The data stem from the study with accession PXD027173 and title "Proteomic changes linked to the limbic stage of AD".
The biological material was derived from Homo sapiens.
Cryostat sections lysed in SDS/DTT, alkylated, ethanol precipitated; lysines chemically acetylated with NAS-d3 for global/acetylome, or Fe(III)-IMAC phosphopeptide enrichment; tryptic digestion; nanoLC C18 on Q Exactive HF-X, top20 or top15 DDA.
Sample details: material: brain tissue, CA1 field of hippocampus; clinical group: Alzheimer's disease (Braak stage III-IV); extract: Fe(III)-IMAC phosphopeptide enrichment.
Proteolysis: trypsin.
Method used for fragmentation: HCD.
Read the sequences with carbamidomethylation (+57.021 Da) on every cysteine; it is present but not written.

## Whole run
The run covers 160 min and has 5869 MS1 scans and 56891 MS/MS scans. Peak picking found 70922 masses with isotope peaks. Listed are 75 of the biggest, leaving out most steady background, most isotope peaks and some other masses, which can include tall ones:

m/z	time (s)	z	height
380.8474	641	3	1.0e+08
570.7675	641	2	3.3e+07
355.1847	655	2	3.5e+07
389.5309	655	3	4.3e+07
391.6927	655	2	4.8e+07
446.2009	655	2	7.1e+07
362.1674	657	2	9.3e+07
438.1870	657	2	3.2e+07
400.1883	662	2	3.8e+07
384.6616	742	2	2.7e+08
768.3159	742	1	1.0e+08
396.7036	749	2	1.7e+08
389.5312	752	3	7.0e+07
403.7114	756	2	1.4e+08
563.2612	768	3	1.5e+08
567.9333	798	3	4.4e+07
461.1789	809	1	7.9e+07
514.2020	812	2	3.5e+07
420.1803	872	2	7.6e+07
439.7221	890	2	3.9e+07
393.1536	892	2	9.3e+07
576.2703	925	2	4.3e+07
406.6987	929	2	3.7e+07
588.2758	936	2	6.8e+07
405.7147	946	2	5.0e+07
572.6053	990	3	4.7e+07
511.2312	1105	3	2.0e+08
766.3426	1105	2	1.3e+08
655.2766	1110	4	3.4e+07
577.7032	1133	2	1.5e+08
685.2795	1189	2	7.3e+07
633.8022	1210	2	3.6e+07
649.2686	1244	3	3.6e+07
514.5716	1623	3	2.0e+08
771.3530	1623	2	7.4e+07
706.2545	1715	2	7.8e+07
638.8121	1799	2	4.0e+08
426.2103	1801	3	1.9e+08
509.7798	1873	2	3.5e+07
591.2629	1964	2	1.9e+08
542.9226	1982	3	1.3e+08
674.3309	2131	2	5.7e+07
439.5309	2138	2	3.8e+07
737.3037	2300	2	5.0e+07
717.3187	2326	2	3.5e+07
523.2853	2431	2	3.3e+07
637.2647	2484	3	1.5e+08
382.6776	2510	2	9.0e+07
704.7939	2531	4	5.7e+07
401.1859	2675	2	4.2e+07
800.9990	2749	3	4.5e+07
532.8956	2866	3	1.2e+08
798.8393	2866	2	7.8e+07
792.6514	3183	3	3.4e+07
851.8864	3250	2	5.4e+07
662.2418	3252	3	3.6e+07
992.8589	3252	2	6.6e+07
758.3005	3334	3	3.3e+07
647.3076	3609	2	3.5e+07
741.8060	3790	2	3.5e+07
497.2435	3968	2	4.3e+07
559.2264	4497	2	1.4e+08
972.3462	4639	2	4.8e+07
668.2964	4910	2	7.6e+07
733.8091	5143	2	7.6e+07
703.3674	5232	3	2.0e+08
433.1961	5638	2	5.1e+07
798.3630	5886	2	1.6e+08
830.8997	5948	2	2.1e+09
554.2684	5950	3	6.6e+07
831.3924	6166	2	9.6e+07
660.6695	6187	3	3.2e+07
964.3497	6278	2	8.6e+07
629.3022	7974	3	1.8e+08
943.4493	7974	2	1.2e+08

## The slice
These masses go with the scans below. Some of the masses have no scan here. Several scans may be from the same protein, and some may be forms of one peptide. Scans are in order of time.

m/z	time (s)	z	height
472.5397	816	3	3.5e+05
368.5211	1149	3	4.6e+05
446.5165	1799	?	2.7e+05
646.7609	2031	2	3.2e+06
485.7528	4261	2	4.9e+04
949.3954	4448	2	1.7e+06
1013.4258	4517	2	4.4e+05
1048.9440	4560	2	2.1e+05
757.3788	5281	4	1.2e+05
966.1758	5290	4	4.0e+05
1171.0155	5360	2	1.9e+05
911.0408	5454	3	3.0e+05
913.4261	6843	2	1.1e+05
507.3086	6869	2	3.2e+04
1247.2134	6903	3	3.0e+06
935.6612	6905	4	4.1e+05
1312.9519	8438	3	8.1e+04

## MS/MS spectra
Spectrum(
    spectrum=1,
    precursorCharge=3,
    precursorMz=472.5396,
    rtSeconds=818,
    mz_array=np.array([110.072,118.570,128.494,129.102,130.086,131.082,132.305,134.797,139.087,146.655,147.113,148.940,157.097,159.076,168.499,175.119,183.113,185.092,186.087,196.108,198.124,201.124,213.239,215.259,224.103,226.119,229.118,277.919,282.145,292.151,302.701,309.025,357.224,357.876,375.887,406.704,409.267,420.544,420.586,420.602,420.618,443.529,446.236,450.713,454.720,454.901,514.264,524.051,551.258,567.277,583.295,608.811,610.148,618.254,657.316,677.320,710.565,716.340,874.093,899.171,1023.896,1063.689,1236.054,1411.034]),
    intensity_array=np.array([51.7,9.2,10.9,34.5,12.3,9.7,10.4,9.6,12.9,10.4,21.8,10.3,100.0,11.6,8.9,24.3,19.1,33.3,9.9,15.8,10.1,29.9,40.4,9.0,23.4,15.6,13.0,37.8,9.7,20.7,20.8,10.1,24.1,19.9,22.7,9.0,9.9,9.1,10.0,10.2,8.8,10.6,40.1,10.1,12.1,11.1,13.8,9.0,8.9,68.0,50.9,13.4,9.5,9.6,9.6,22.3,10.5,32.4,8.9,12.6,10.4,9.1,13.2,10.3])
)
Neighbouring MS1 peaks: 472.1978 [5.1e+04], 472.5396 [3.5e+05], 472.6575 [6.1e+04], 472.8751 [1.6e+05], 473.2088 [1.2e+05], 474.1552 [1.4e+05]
Best match: SPGS(ph)VSTHHSSPR
Certainty: 85%
From: Membrane-associated guanylate kinase, WW and PDZ domain-containing protein 2 (MAGI2, Q86UL8)
Fragment assignments: H immonium = 110.07; a2 = 157.10; y1 = 175.12; b2 = 185.09; b3-H2O = 224.10; y5++ = 292.15; y12+++ = 443.53; y4 = 446.24; y8++ = 454.72; y11-H3PO4++ = 567.28; y5 = 583.30

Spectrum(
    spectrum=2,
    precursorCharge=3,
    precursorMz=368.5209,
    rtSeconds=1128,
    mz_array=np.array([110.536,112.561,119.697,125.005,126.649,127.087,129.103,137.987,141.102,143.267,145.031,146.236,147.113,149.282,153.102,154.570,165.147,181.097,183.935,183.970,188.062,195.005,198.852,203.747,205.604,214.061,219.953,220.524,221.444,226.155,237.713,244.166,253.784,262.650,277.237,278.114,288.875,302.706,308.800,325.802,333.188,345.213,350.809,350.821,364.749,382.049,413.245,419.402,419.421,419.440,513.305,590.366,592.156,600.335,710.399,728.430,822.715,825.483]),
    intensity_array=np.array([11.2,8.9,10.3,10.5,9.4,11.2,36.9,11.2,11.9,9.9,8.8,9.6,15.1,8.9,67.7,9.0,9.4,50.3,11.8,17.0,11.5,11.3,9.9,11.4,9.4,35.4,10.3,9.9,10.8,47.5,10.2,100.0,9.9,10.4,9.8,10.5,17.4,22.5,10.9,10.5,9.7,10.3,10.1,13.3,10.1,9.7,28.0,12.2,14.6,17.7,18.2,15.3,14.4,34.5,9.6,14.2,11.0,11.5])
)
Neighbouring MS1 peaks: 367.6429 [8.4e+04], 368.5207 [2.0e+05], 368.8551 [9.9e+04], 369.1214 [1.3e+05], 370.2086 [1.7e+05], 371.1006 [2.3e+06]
Best match: T(ph)PPKSPATPK
Certainty: 99%
From: Microtubule-associated protein 2 (MAP2, P11137)
Fragment assignments: y1-H2O = 129.10; y1 = 147.11; b2-H3PO4 = 181.10; y2-H2O = 226.16; y2 = 244.17; y3 = 345.21; y8++ = 413.25; y5 = 513.31; y6 = 600.34; y7 = 728.43; y8 = 825.48

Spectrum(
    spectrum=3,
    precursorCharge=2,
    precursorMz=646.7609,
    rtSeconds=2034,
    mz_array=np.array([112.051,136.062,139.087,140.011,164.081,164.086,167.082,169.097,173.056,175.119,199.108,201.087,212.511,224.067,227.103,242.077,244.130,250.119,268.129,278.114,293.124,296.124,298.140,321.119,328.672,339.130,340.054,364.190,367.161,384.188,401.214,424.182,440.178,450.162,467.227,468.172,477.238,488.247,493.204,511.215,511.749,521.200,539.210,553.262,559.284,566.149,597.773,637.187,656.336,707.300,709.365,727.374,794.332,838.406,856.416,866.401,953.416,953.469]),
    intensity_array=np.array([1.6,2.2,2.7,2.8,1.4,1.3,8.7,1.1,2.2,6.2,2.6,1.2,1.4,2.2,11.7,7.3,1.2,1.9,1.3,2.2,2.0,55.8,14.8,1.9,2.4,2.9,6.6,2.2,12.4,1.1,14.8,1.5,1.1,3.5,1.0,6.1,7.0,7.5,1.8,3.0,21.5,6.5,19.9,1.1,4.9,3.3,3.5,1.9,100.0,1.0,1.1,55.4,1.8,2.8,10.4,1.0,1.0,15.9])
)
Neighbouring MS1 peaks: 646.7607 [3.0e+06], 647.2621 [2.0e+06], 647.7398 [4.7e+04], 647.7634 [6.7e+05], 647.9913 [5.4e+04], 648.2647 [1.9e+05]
Best match: DGS(ph)PEAPASPER
Certainty: 99%
From: Microtubule-associated protein 2 (MAP2, P11137)
Fragment assignments: AP internal = 169.10; b2 = 173.06; y1 = 175.12; PE-CO internal = 199.11; EA internal = 201.09; PE internal = 227.10; b3-H3PO4 = 242.08; PEA internal = 298.14; y6++ = 328.67; b4-H3PO4 = 339.13; b3 = 340.05; y7++ = 364.19; y3-NH3 = 384.19; y3 = 401.21; b5-H3PO4 = 468.17; y9++ = 477.24; y4 = 488.25; y10-H3PO4++ = 511.75; b6-H3PO4 = 539.21; PEAPAS internal = 553.26; y5 = 559.28; b5 = 566.15; parent-H3PO4++ = 597.77; b6 = 637.19; y6 = 656.34; b8-H3PO4 = 707.30; y7-H2O = 709.37; y7 = 727.37; b9-H3PO4 = 794.33; y8-H2O = 838.41; y8 = 856.42; y9 = 953.47

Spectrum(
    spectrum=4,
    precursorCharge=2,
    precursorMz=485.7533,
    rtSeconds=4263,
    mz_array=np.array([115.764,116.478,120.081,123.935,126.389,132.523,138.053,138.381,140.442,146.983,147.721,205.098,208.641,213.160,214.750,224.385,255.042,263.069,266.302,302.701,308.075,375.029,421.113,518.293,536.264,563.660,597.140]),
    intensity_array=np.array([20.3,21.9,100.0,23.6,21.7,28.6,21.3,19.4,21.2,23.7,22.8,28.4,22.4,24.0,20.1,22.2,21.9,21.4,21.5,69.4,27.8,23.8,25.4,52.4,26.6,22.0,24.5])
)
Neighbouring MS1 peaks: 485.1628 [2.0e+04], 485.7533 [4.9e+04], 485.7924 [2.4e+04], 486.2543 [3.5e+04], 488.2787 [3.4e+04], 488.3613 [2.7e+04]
Best match: FGTFGGLGSK
Certainty: 60%
From: Neuroblast differentiation-associated protein AHNAK (AHNAK, Q09666), if the peptide is right
Fragment assignments: F immonium = 120.08; b2 = 205.10; y6 = 518.29

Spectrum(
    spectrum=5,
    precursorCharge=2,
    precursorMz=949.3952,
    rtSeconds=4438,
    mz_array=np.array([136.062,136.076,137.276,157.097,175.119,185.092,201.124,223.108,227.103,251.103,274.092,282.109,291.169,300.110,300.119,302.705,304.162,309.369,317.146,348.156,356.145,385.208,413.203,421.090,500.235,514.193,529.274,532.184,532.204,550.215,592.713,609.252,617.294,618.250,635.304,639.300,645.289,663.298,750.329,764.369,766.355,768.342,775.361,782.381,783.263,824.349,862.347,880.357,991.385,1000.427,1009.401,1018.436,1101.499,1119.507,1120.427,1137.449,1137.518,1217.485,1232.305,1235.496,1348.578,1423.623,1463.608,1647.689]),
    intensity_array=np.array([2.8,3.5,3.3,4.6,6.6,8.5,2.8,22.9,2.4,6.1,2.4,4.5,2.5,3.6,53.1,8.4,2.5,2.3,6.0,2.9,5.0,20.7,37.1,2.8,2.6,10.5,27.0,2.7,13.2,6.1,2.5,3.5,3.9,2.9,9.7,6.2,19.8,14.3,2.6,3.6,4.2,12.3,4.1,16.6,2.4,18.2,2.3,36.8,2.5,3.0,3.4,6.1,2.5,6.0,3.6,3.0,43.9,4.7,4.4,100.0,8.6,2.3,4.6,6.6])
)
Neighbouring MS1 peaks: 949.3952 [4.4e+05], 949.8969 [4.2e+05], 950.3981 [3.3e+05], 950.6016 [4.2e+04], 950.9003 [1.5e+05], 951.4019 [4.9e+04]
Best match: SYPSDLPEEPSS(ph)PQER
Certainty: 80%
Close rivals: SYPSDLPEEPS(ph)SPQER (confidence 15%)
These differ only in where the modification sits.
From: Microtubule-associated protein 2 (MAP2, P11137)
Fragment assignments (first sequence): Y immonium = 136.08; PS-CO internal = 157.10; y1 = 175.12; PS internal = 185.09; a2 = 223.11; PE internal = 227.10; b2 = 251.10; PSD-H2O internal = 282.11; PSD internal = 300.12; y2 = 304.16; b3 = 348.16; PEE internal = 356.15; PSDL internal = 413.20; y4 = 529.27; b5-H2O = 532.20; b5 = 550.22; y10-H2O++ = 609.25; y10++ = 618.25; a6 = 635.30; PSDLPE internal = 639.30; b6-H2O = 645.29; b6 = 663.30; y14-H3PO4++ = 775.36; y7-H3PO4 = 782.38; y14++ = 824.35; y7-H2O = 862.35; y7 = 880.36; y8-H2O = 991.39; b9-H2O = 1000.43; y8 = 1009.40; b9 = 1018.44; y9-H2O = 1120.43; y10-H3PO4 = 1137.52; y10-H2O = 1217.49; y10 = 1235.50; y11 = 1348.58; y12 = 1463.61; y14 = 1647.69

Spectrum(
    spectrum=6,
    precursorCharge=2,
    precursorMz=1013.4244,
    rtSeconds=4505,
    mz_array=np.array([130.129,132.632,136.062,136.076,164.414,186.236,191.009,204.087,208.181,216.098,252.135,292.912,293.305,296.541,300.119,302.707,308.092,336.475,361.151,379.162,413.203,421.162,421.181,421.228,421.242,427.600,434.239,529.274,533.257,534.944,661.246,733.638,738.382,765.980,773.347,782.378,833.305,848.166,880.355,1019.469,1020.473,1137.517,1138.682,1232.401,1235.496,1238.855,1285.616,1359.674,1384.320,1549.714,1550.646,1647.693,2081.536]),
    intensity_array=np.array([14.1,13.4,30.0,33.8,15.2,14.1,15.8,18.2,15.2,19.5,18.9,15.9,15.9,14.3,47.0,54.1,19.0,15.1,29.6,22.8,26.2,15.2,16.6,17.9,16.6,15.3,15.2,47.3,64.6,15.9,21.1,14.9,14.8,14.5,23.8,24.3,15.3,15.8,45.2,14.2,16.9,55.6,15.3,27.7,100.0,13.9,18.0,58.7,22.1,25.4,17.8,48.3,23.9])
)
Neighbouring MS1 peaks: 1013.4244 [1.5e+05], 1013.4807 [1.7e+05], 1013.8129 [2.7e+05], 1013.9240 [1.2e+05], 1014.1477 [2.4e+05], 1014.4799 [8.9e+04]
Best match: QSYPSDLPEEPSS(ph)PQER
Certainty: 80%
Close rivals: QSYPSDLPEEPS(ph)SPQER (confidence 10%)
These differ only in where the modification sits.
From: Microtubule-associated protein 2 (MAP2, P11137)
Fragment assignments (first sequence): Y immonium = 136.08; b2 = 216.10; PSD internal = 300.12; b3-H2O = 361.15; b3 = 379.16; PSDL internal = 413.20; y4 = 529.27; b6-NH3 = 661.25; b7-H2O = 773.35; y7-H3PO4 = 782.38; y7 = 880.36; y10-H3PO4 = 1137.52; y10 = 1235.50; y14-H3PO4 = 1549.71; y13 = 1550.65; y14 = 1647.69

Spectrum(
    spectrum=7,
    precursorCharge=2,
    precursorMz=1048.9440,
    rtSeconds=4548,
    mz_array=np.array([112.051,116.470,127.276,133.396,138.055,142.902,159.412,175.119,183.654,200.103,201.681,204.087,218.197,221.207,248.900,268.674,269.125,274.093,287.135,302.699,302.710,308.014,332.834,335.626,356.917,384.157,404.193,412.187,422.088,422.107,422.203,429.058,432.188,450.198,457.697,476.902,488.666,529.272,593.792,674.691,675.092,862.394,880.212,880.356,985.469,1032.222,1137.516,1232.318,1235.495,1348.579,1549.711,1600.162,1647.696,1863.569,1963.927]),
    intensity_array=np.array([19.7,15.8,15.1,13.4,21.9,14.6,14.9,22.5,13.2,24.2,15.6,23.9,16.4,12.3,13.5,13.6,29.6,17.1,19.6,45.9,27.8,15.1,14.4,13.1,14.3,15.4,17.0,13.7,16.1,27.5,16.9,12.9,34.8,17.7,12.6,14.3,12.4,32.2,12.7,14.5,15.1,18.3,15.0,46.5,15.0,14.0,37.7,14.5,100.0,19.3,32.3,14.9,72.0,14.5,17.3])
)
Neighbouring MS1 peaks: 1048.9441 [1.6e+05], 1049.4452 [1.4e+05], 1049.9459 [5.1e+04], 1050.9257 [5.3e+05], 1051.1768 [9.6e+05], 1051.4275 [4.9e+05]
Best match: AQSYPSDLPEEPSS(ph)PQER
Certainty: 75%
Close rivals: AQSYPSDLPEEPS(ph)SPQER (confidence 15%)
These differ only in where the modification sits.
From: Microtubule-associated protein 2 (MAP2, P11137)
Fragment assignments (first sequence): y1 = 175.12; b2 = 200.10; b3-H2O = 269.13; b3 = 287.14; a4 = 422.20; b4-H2O = 432.19; b4 = 450.20; y4 = 529.27; b8 = 862.39; y7 = 880.36; y10-H3PO4 = 1137.52; y10 = 1235.50; y11 = 1348.58; y14-H3PO4 = 1549.71; y14 = 1647.70

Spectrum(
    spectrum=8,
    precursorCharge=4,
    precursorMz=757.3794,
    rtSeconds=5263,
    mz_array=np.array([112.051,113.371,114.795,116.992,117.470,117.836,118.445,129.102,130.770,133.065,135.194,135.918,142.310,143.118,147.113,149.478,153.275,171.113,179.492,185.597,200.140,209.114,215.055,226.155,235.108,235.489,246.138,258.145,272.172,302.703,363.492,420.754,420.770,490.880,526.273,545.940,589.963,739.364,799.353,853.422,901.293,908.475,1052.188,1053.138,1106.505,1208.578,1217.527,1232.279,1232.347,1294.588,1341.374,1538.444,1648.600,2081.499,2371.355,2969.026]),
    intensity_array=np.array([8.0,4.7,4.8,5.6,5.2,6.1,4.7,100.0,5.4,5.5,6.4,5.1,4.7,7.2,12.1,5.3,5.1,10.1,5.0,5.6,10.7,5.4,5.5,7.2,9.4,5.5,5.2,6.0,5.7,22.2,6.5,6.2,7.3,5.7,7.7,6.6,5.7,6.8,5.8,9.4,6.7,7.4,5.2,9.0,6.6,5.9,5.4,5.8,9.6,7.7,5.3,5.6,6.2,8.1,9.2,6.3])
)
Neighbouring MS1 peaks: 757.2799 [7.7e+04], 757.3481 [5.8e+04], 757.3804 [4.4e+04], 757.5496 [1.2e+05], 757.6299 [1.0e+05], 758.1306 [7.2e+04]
Best match: ESKPPKPADEEIGIIQTSTEHTFSEQK
Certainty: 60%
From: Microtubule-associated protein 2 (MAP2, P11137), if the peptide is right
Fragment assignments: y1-H2O = 129.10; y1 = 147.11; y2-NH3 = 258.15; y6 = 739.36; y15++ = 853.42; b17-H2O++ = 908.48; y9 = 1106.51; b11 = 1208.58; y11 = 1294.59

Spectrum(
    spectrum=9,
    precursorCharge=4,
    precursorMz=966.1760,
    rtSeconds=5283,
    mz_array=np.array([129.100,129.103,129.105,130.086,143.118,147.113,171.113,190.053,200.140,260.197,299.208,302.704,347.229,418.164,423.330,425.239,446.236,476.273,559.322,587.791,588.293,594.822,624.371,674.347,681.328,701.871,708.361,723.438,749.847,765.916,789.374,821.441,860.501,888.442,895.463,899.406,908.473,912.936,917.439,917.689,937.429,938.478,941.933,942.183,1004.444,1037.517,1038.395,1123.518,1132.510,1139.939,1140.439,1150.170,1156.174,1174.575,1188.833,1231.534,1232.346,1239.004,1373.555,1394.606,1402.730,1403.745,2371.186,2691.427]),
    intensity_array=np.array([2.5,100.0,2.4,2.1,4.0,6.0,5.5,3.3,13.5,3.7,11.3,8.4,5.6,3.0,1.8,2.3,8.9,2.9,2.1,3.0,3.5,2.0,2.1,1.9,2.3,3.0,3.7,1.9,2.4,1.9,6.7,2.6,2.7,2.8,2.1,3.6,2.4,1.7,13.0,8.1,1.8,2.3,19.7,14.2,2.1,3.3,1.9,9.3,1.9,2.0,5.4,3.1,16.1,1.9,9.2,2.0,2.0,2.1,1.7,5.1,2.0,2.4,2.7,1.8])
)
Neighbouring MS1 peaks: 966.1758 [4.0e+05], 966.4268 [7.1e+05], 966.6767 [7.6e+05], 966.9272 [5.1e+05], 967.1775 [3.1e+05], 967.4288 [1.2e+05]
Best match: VAKPDLVHQEAVDKEESYES(ph)S(ph)GEHESLTMESLK
Certainty: 40%
Close rivals: VAKPDLVHQEAVDKEESY(ph)ES(ph)SGEHESLTMESLK (confidence 15%); VAKPDLVHQEAVDKEESY(ph)ESS(ph)GEHESLTMESLK (confidence 15%); VAKPDLVHQEAVDKEES(ph)YES(ph)SGEHESLTMESLK (confidence 10%)
These differ only in where the modification sits.
From: Microtubule-associated protein 2 (MAP2, P11137)
Fragment assignments (first sequence): y1-H2O = 129.10; y1-NH3 = 130.09; a2 = 143.12; y1 = 147.11; b2 = 171.11; y2 = 260.20; b3 = 299.21; y3 = 347.23; PDLV internal = 425.24; y4 = 476.27; y10++ = 587.79; y10++ M+1 = 588.29; b11++ = 594.82; b6 = 624.37; b13++ = 701.87; y6 = 708.36; b7 = 723.44; b14++ = 765.92; y7 = 821.44; b8 = 860.50; y8 = 908.47; b17++ = 938.48; y9 = 1037.52; y10 = 1174.58; y21-H3PO4++ = 1239.00; b13 = 1402.73; b13 M+1 = 1403.75

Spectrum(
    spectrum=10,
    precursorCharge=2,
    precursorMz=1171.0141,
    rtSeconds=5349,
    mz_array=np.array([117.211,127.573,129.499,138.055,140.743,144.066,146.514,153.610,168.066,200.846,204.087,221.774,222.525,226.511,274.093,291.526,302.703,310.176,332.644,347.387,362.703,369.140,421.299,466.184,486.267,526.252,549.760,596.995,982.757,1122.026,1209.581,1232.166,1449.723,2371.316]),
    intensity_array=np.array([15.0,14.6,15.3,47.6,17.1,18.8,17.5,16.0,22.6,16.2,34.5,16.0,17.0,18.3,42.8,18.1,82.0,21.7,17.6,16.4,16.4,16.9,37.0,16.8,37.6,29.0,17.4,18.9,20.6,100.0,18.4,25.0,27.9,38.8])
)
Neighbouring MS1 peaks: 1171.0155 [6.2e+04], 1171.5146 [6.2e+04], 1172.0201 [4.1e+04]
Best match: DGSPEAPAS(ph)PEREEVALSEYK
Certainty: 35%
Close rivals: DGS(ph)PEAPASPEREEVALSEYK (confidence 25%)
These differ only in where the modification sits.
From: Microtubule-associated protein 2 (MAP2, P11137), if the peptide is right
Fragment assignments (first sequence): y2 = 310.18; y4 = 526.25; parent-H3PO4++ = 1122.03; y12 = 1449.72

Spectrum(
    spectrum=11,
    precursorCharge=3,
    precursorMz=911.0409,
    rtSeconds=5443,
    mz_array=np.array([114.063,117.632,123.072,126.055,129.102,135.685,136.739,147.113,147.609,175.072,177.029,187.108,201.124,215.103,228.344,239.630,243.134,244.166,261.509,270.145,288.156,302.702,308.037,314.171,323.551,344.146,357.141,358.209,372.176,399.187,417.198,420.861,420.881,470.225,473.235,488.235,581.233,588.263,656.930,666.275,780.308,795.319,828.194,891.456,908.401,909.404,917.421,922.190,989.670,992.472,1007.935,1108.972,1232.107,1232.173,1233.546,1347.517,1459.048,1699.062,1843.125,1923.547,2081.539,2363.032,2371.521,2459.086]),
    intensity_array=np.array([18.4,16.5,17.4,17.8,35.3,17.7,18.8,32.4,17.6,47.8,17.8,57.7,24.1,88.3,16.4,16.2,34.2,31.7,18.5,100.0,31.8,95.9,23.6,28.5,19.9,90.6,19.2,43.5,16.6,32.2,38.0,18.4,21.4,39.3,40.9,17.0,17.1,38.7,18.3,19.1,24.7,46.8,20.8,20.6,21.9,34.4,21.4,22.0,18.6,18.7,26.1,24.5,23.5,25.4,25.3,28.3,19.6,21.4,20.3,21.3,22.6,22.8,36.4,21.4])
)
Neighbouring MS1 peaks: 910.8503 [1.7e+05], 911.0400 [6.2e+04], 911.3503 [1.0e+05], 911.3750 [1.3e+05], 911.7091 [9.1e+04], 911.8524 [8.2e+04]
Best match: SSIEAMEES(ph)DRPCEISEIDDNPK
Certainty: 80%
Close rivals: SSIEAMEESDRPCEIS(ph)EIDDNPK (confidence 15%)
These differ only in where the modification sits.
From: Opalin (OPALIN, Q96PE5)
Fragment assignments (first sequence): y1-H2O = 129.10; y1 = 147.11; b2 = 175.07; y2 = 244.17; b3-H2O = 270.15; b3 = 288.16; IEA internal = 314.17; IDD internal = 344.15; y3 = 358.21; b4-H2O = 399.19; b4 = 417.20; b5-H2O = 470.23; y4 = 473.24; b5 = 488.24; y5 = 588.26; y8 = 917.42; y17-H3PO4++ = 1007.94; y19-H3PO4++ = 1108.97; y21-H3PO4 = 2459.09

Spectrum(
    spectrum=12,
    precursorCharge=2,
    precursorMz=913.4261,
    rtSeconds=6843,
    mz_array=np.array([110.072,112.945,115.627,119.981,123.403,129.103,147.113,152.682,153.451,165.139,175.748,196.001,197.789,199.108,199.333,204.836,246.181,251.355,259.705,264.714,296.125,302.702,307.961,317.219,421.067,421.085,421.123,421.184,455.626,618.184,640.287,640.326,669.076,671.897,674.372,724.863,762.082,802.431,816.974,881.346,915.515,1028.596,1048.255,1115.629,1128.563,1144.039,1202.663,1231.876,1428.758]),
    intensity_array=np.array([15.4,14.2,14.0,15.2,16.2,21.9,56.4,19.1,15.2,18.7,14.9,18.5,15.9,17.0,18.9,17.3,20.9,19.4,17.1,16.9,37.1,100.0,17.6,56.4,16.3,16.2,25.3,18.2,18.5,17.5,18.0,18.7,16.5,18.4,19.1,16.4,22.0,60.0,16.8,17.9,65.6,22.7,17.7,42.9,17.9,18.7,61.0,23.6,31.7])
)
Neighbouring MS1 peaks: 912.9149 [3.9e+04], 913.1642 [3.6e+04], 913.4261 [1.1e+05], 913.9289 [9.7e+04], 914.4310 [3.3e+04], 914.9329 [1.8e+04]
Best match: ETS(ph)PESSLIQDEIAVK
Certainty: 75%
Close rivals: ET(ph)SPESSLIQDEIAVK (confidence 20%)
These differ only in where the modification sits.
From: Microtubule-associated protein 2 (MAP2, P11137)
Fragment assignments (first sequence): y1-H2O = 129.10; y1 = 147.11; y2 = 246.18; y3 = 317.22; y6 = 674.37; y7 = 802.43; y8 = 915.52; y9 = 1028.60; y10 = 1115.63; y11 = 1202.66; y13 = 1428.76

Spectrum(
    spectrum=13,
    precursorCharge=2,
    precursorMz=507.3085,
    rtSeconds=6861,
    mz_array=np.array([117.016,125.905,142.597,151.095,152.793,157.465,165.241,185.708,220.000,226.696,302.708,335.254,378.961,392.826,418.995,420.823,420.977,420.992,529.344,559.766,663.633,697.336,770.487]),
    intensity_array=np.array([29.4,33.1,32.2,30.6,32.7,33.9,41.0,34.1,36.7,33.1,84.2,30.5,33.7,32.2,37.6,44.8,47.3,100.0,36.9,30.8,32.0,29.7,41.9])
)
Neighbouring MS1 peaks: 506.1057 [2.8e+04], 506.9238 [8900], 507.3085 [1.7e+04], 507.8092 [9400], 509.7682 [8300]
Best match: SGVLQALLGR
Certainty: 60%
From: Mitochondrial Rho GTPase 1 (RHOT1, Q8IXI2), if the peptide is right
Fragment assignments: y5 = 529.34; y7 = 770.49

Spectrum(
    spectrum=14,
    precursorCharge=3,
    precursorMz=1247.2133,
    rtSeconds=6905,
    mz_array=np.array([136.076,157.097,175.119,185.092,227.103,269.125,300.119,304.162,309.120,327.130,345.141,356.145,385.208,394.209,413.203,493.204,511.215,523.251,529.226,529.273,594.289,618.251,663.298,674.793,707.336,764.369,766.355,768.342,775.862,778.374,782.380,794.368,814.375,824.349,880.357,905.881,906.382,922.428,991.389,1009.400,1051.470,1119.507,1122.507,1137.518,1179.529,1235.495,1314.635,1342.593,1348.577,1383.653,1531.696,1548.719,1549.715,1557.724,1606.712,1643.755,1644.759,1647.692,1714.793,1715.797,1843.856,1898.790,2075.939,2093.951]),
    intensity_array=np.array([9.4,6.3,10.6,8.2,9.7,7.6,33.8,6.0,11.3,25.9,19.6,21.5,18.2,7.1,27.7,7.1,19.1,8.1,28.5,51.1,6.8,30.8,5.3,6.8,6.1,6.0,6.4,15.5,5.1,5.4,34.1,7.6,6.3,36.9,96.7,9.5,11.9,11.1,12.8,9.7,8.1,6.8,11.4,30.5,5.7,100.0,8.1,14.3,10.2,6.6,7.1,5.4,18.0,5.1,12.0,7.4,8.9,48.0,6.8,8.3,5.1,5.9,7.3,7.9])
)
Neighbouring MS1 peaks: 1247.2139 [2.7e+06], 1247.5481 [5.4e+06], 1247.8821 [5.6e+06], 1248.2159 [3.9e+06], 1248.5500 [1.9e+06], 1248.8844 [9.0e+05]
Best match: ESQPSPPAQEAGYSTLAQSYPSDLPEEPSS(ph)PQER
Certainty: 85%
Close rivals: ESQPSPPAQEAGYSTLAQSYPSDLPEEPS(ph)SPQER (confidence 15%)
These differ only in where the modification sits.
From: Microtubule-associated protein 2 (MAP2, P11137)
Fragment assignments (first sequence): Y immonium = 136.08; PS-CO internal = 157.10; y1 = 175.12; PS internal = 185.09; PE internal = 227.10; PSD internal = 300.12; y2 = 304.16; b3-H2O = 327.13; b3 = 345.14; PEE internal = 356.15; PPAQ internal = 394.21; PSDL internal = 413.20; b5-H2O = 511.22; PPAQE internal = 523.25; b5 = 529.23; y4 = 529.27; PPAQEA internal = 594.29; y10++ = 618.25; y11++ = 674.79; y7-H3PO4 = 782.38; b8 = 794.37; y14++ = 824.35; y7 = 880.36; y15++ = 905.88; y15++ M+1 = 906.38; b9 = 922.43; y8-H2O = 991.39; y8 = 1009.40; b10 = 1051.47; b11 = 1122.51; y10-H3PO4 = 1137.52; b12 = 1179.53; y10 = 1235.50; b13 = 1342.59; y11 = 1348.58; y14-H3PO4 = 1549.72; b16 = 1643.76; b16 M+1 = 1644.76; y14 = 1647.69; b17 = 1714.79; b17 M+1 = 1715.80

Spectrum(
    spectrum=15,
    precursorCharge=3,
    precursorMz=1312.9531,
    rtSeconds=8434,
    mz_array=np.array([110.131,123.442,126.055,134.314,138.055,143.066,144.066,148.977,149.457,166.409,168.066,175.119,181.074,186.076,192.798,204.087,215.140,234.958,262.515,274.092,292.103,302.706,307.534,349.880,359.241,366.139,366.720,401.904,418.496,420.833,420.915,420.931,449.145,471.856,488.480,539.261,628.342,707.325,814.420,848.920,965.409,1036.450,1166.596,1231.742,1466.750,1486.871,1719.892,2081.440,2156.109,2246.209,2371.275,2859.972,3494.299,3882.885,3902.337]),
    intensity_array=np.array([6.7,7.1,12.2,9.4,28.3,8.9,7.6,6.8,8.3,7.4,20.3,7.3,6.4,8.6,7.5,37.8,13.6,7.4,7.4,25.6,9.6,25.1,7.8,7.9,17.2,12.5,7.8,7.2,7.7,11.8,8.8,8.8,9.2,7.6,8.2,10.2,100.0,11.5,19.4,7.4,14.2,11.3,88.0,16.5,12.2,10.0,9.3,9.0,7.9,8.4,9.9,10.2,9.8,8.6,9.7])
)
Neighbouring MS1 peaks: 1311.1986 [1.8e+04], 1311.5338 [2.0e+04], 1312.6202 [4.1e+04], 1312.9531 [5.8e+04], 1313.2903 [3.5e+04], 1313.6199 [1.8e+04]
Best match: TLYEEAEEANDLSQQVANLAIS(ph)PTTPGPTWPGDALR as its M+2 isotope
Certainty: 55%
Close rivals: TLYEEAEEANDLSQQVANLAISPTT(ph)PGPTWPGDALR as its M+2 isotope (confidence 25%); TLYEEAEEANDLS(ph)QQVANLAISPTTPGPTWPGDALR as its M+2 isotope (confidence 5%)
These differ only in where the modification sits.
From: Neurochondrin (NCDN, Q9UBB6)
Fragment assignments (first sequence): y1 = 175.12; b2 = 215.14; y3 = 359.24; PGPTW internal = 539.26; y6 = 628.34; b6 = 707.33; y7 = 814.42; b8 = 965.41; b9 = 1036.45; y11 = 1166.60

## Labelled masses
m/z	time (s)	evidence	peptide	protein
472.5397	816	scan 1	SPGS(ph)VSTHHSSPR	MAGI2
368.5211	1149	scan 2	T(ph)PPKSPATPK	MAP2
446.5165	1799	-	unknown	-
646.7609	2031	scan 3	DGS(ph)PEAPASPER	MAP2
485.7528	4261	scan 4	FGTFGGLGSK (uncertain)	AHNAK, if the peptide is right
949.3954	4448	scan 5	SYPSDLPEEPSS(ph)PQER (site uncertain)	MAP2
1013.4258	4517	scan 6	QSYPSDLPEEPSS(ph)PQER (site uncertain)	MAP2
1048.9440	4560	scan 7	AQSYPSDLPEEPSS(ph)PQER (site uncertain)	MAP2
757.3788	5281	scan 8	ESKPPKPADEEIGIIQTSTEHTFSEQK (uncertain)	MAP2, if the peptide is right
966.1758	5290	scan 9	VAKPDLVHQEAVDKEESYES(ph)S(ph)GEHESLTMESLK (site uncertain)	MAP2
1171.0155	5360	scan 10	DGSPEAPAS(ph)PEREEVALSEYK (only a guess)	MAP2, if the peptide is right
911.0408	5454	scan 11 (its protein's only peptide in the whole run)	SSIEAMEES(ph)DRPCEISEIDDNPK (site uncertain)	OPALIN (rests on one peptide)
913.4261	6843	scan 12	ETS(ph)PESSLIQDEIAVK (site uncertain)	MAP2
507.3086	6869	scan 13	SGVLQALLGR (uncertain)	RHOT1, if the peptide is right
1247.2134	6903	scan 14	ESQPSPPAQEAGYSTLAQSYPSDLPEEPSS(ph)PQER (site uncertain)	MAP2
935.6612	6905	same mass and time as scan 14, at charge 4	ESQPSPPAQEAGYSTLAQSYPSDLPEEPSS(ph)PQER (site uncertain)	MAP2
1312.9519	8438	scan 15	TLYEEAEEANDLSQQVANLAIS(ph)PTTPGPTWPGDALR as its M+2 isotope (site uncertain)	NCDN

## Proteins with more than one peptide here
- Scans 2, 3, 5, 6, 7, 9, 12 and 14: 8 peptides of Microtubule-associated protein 2 (MAP2, P11137). These scans cover residues 625-658, 1114-1146, 1153-1168, 1345-1356 and 1649-1658 of its 1827 residues. Scans 8 and 10 may belong here too.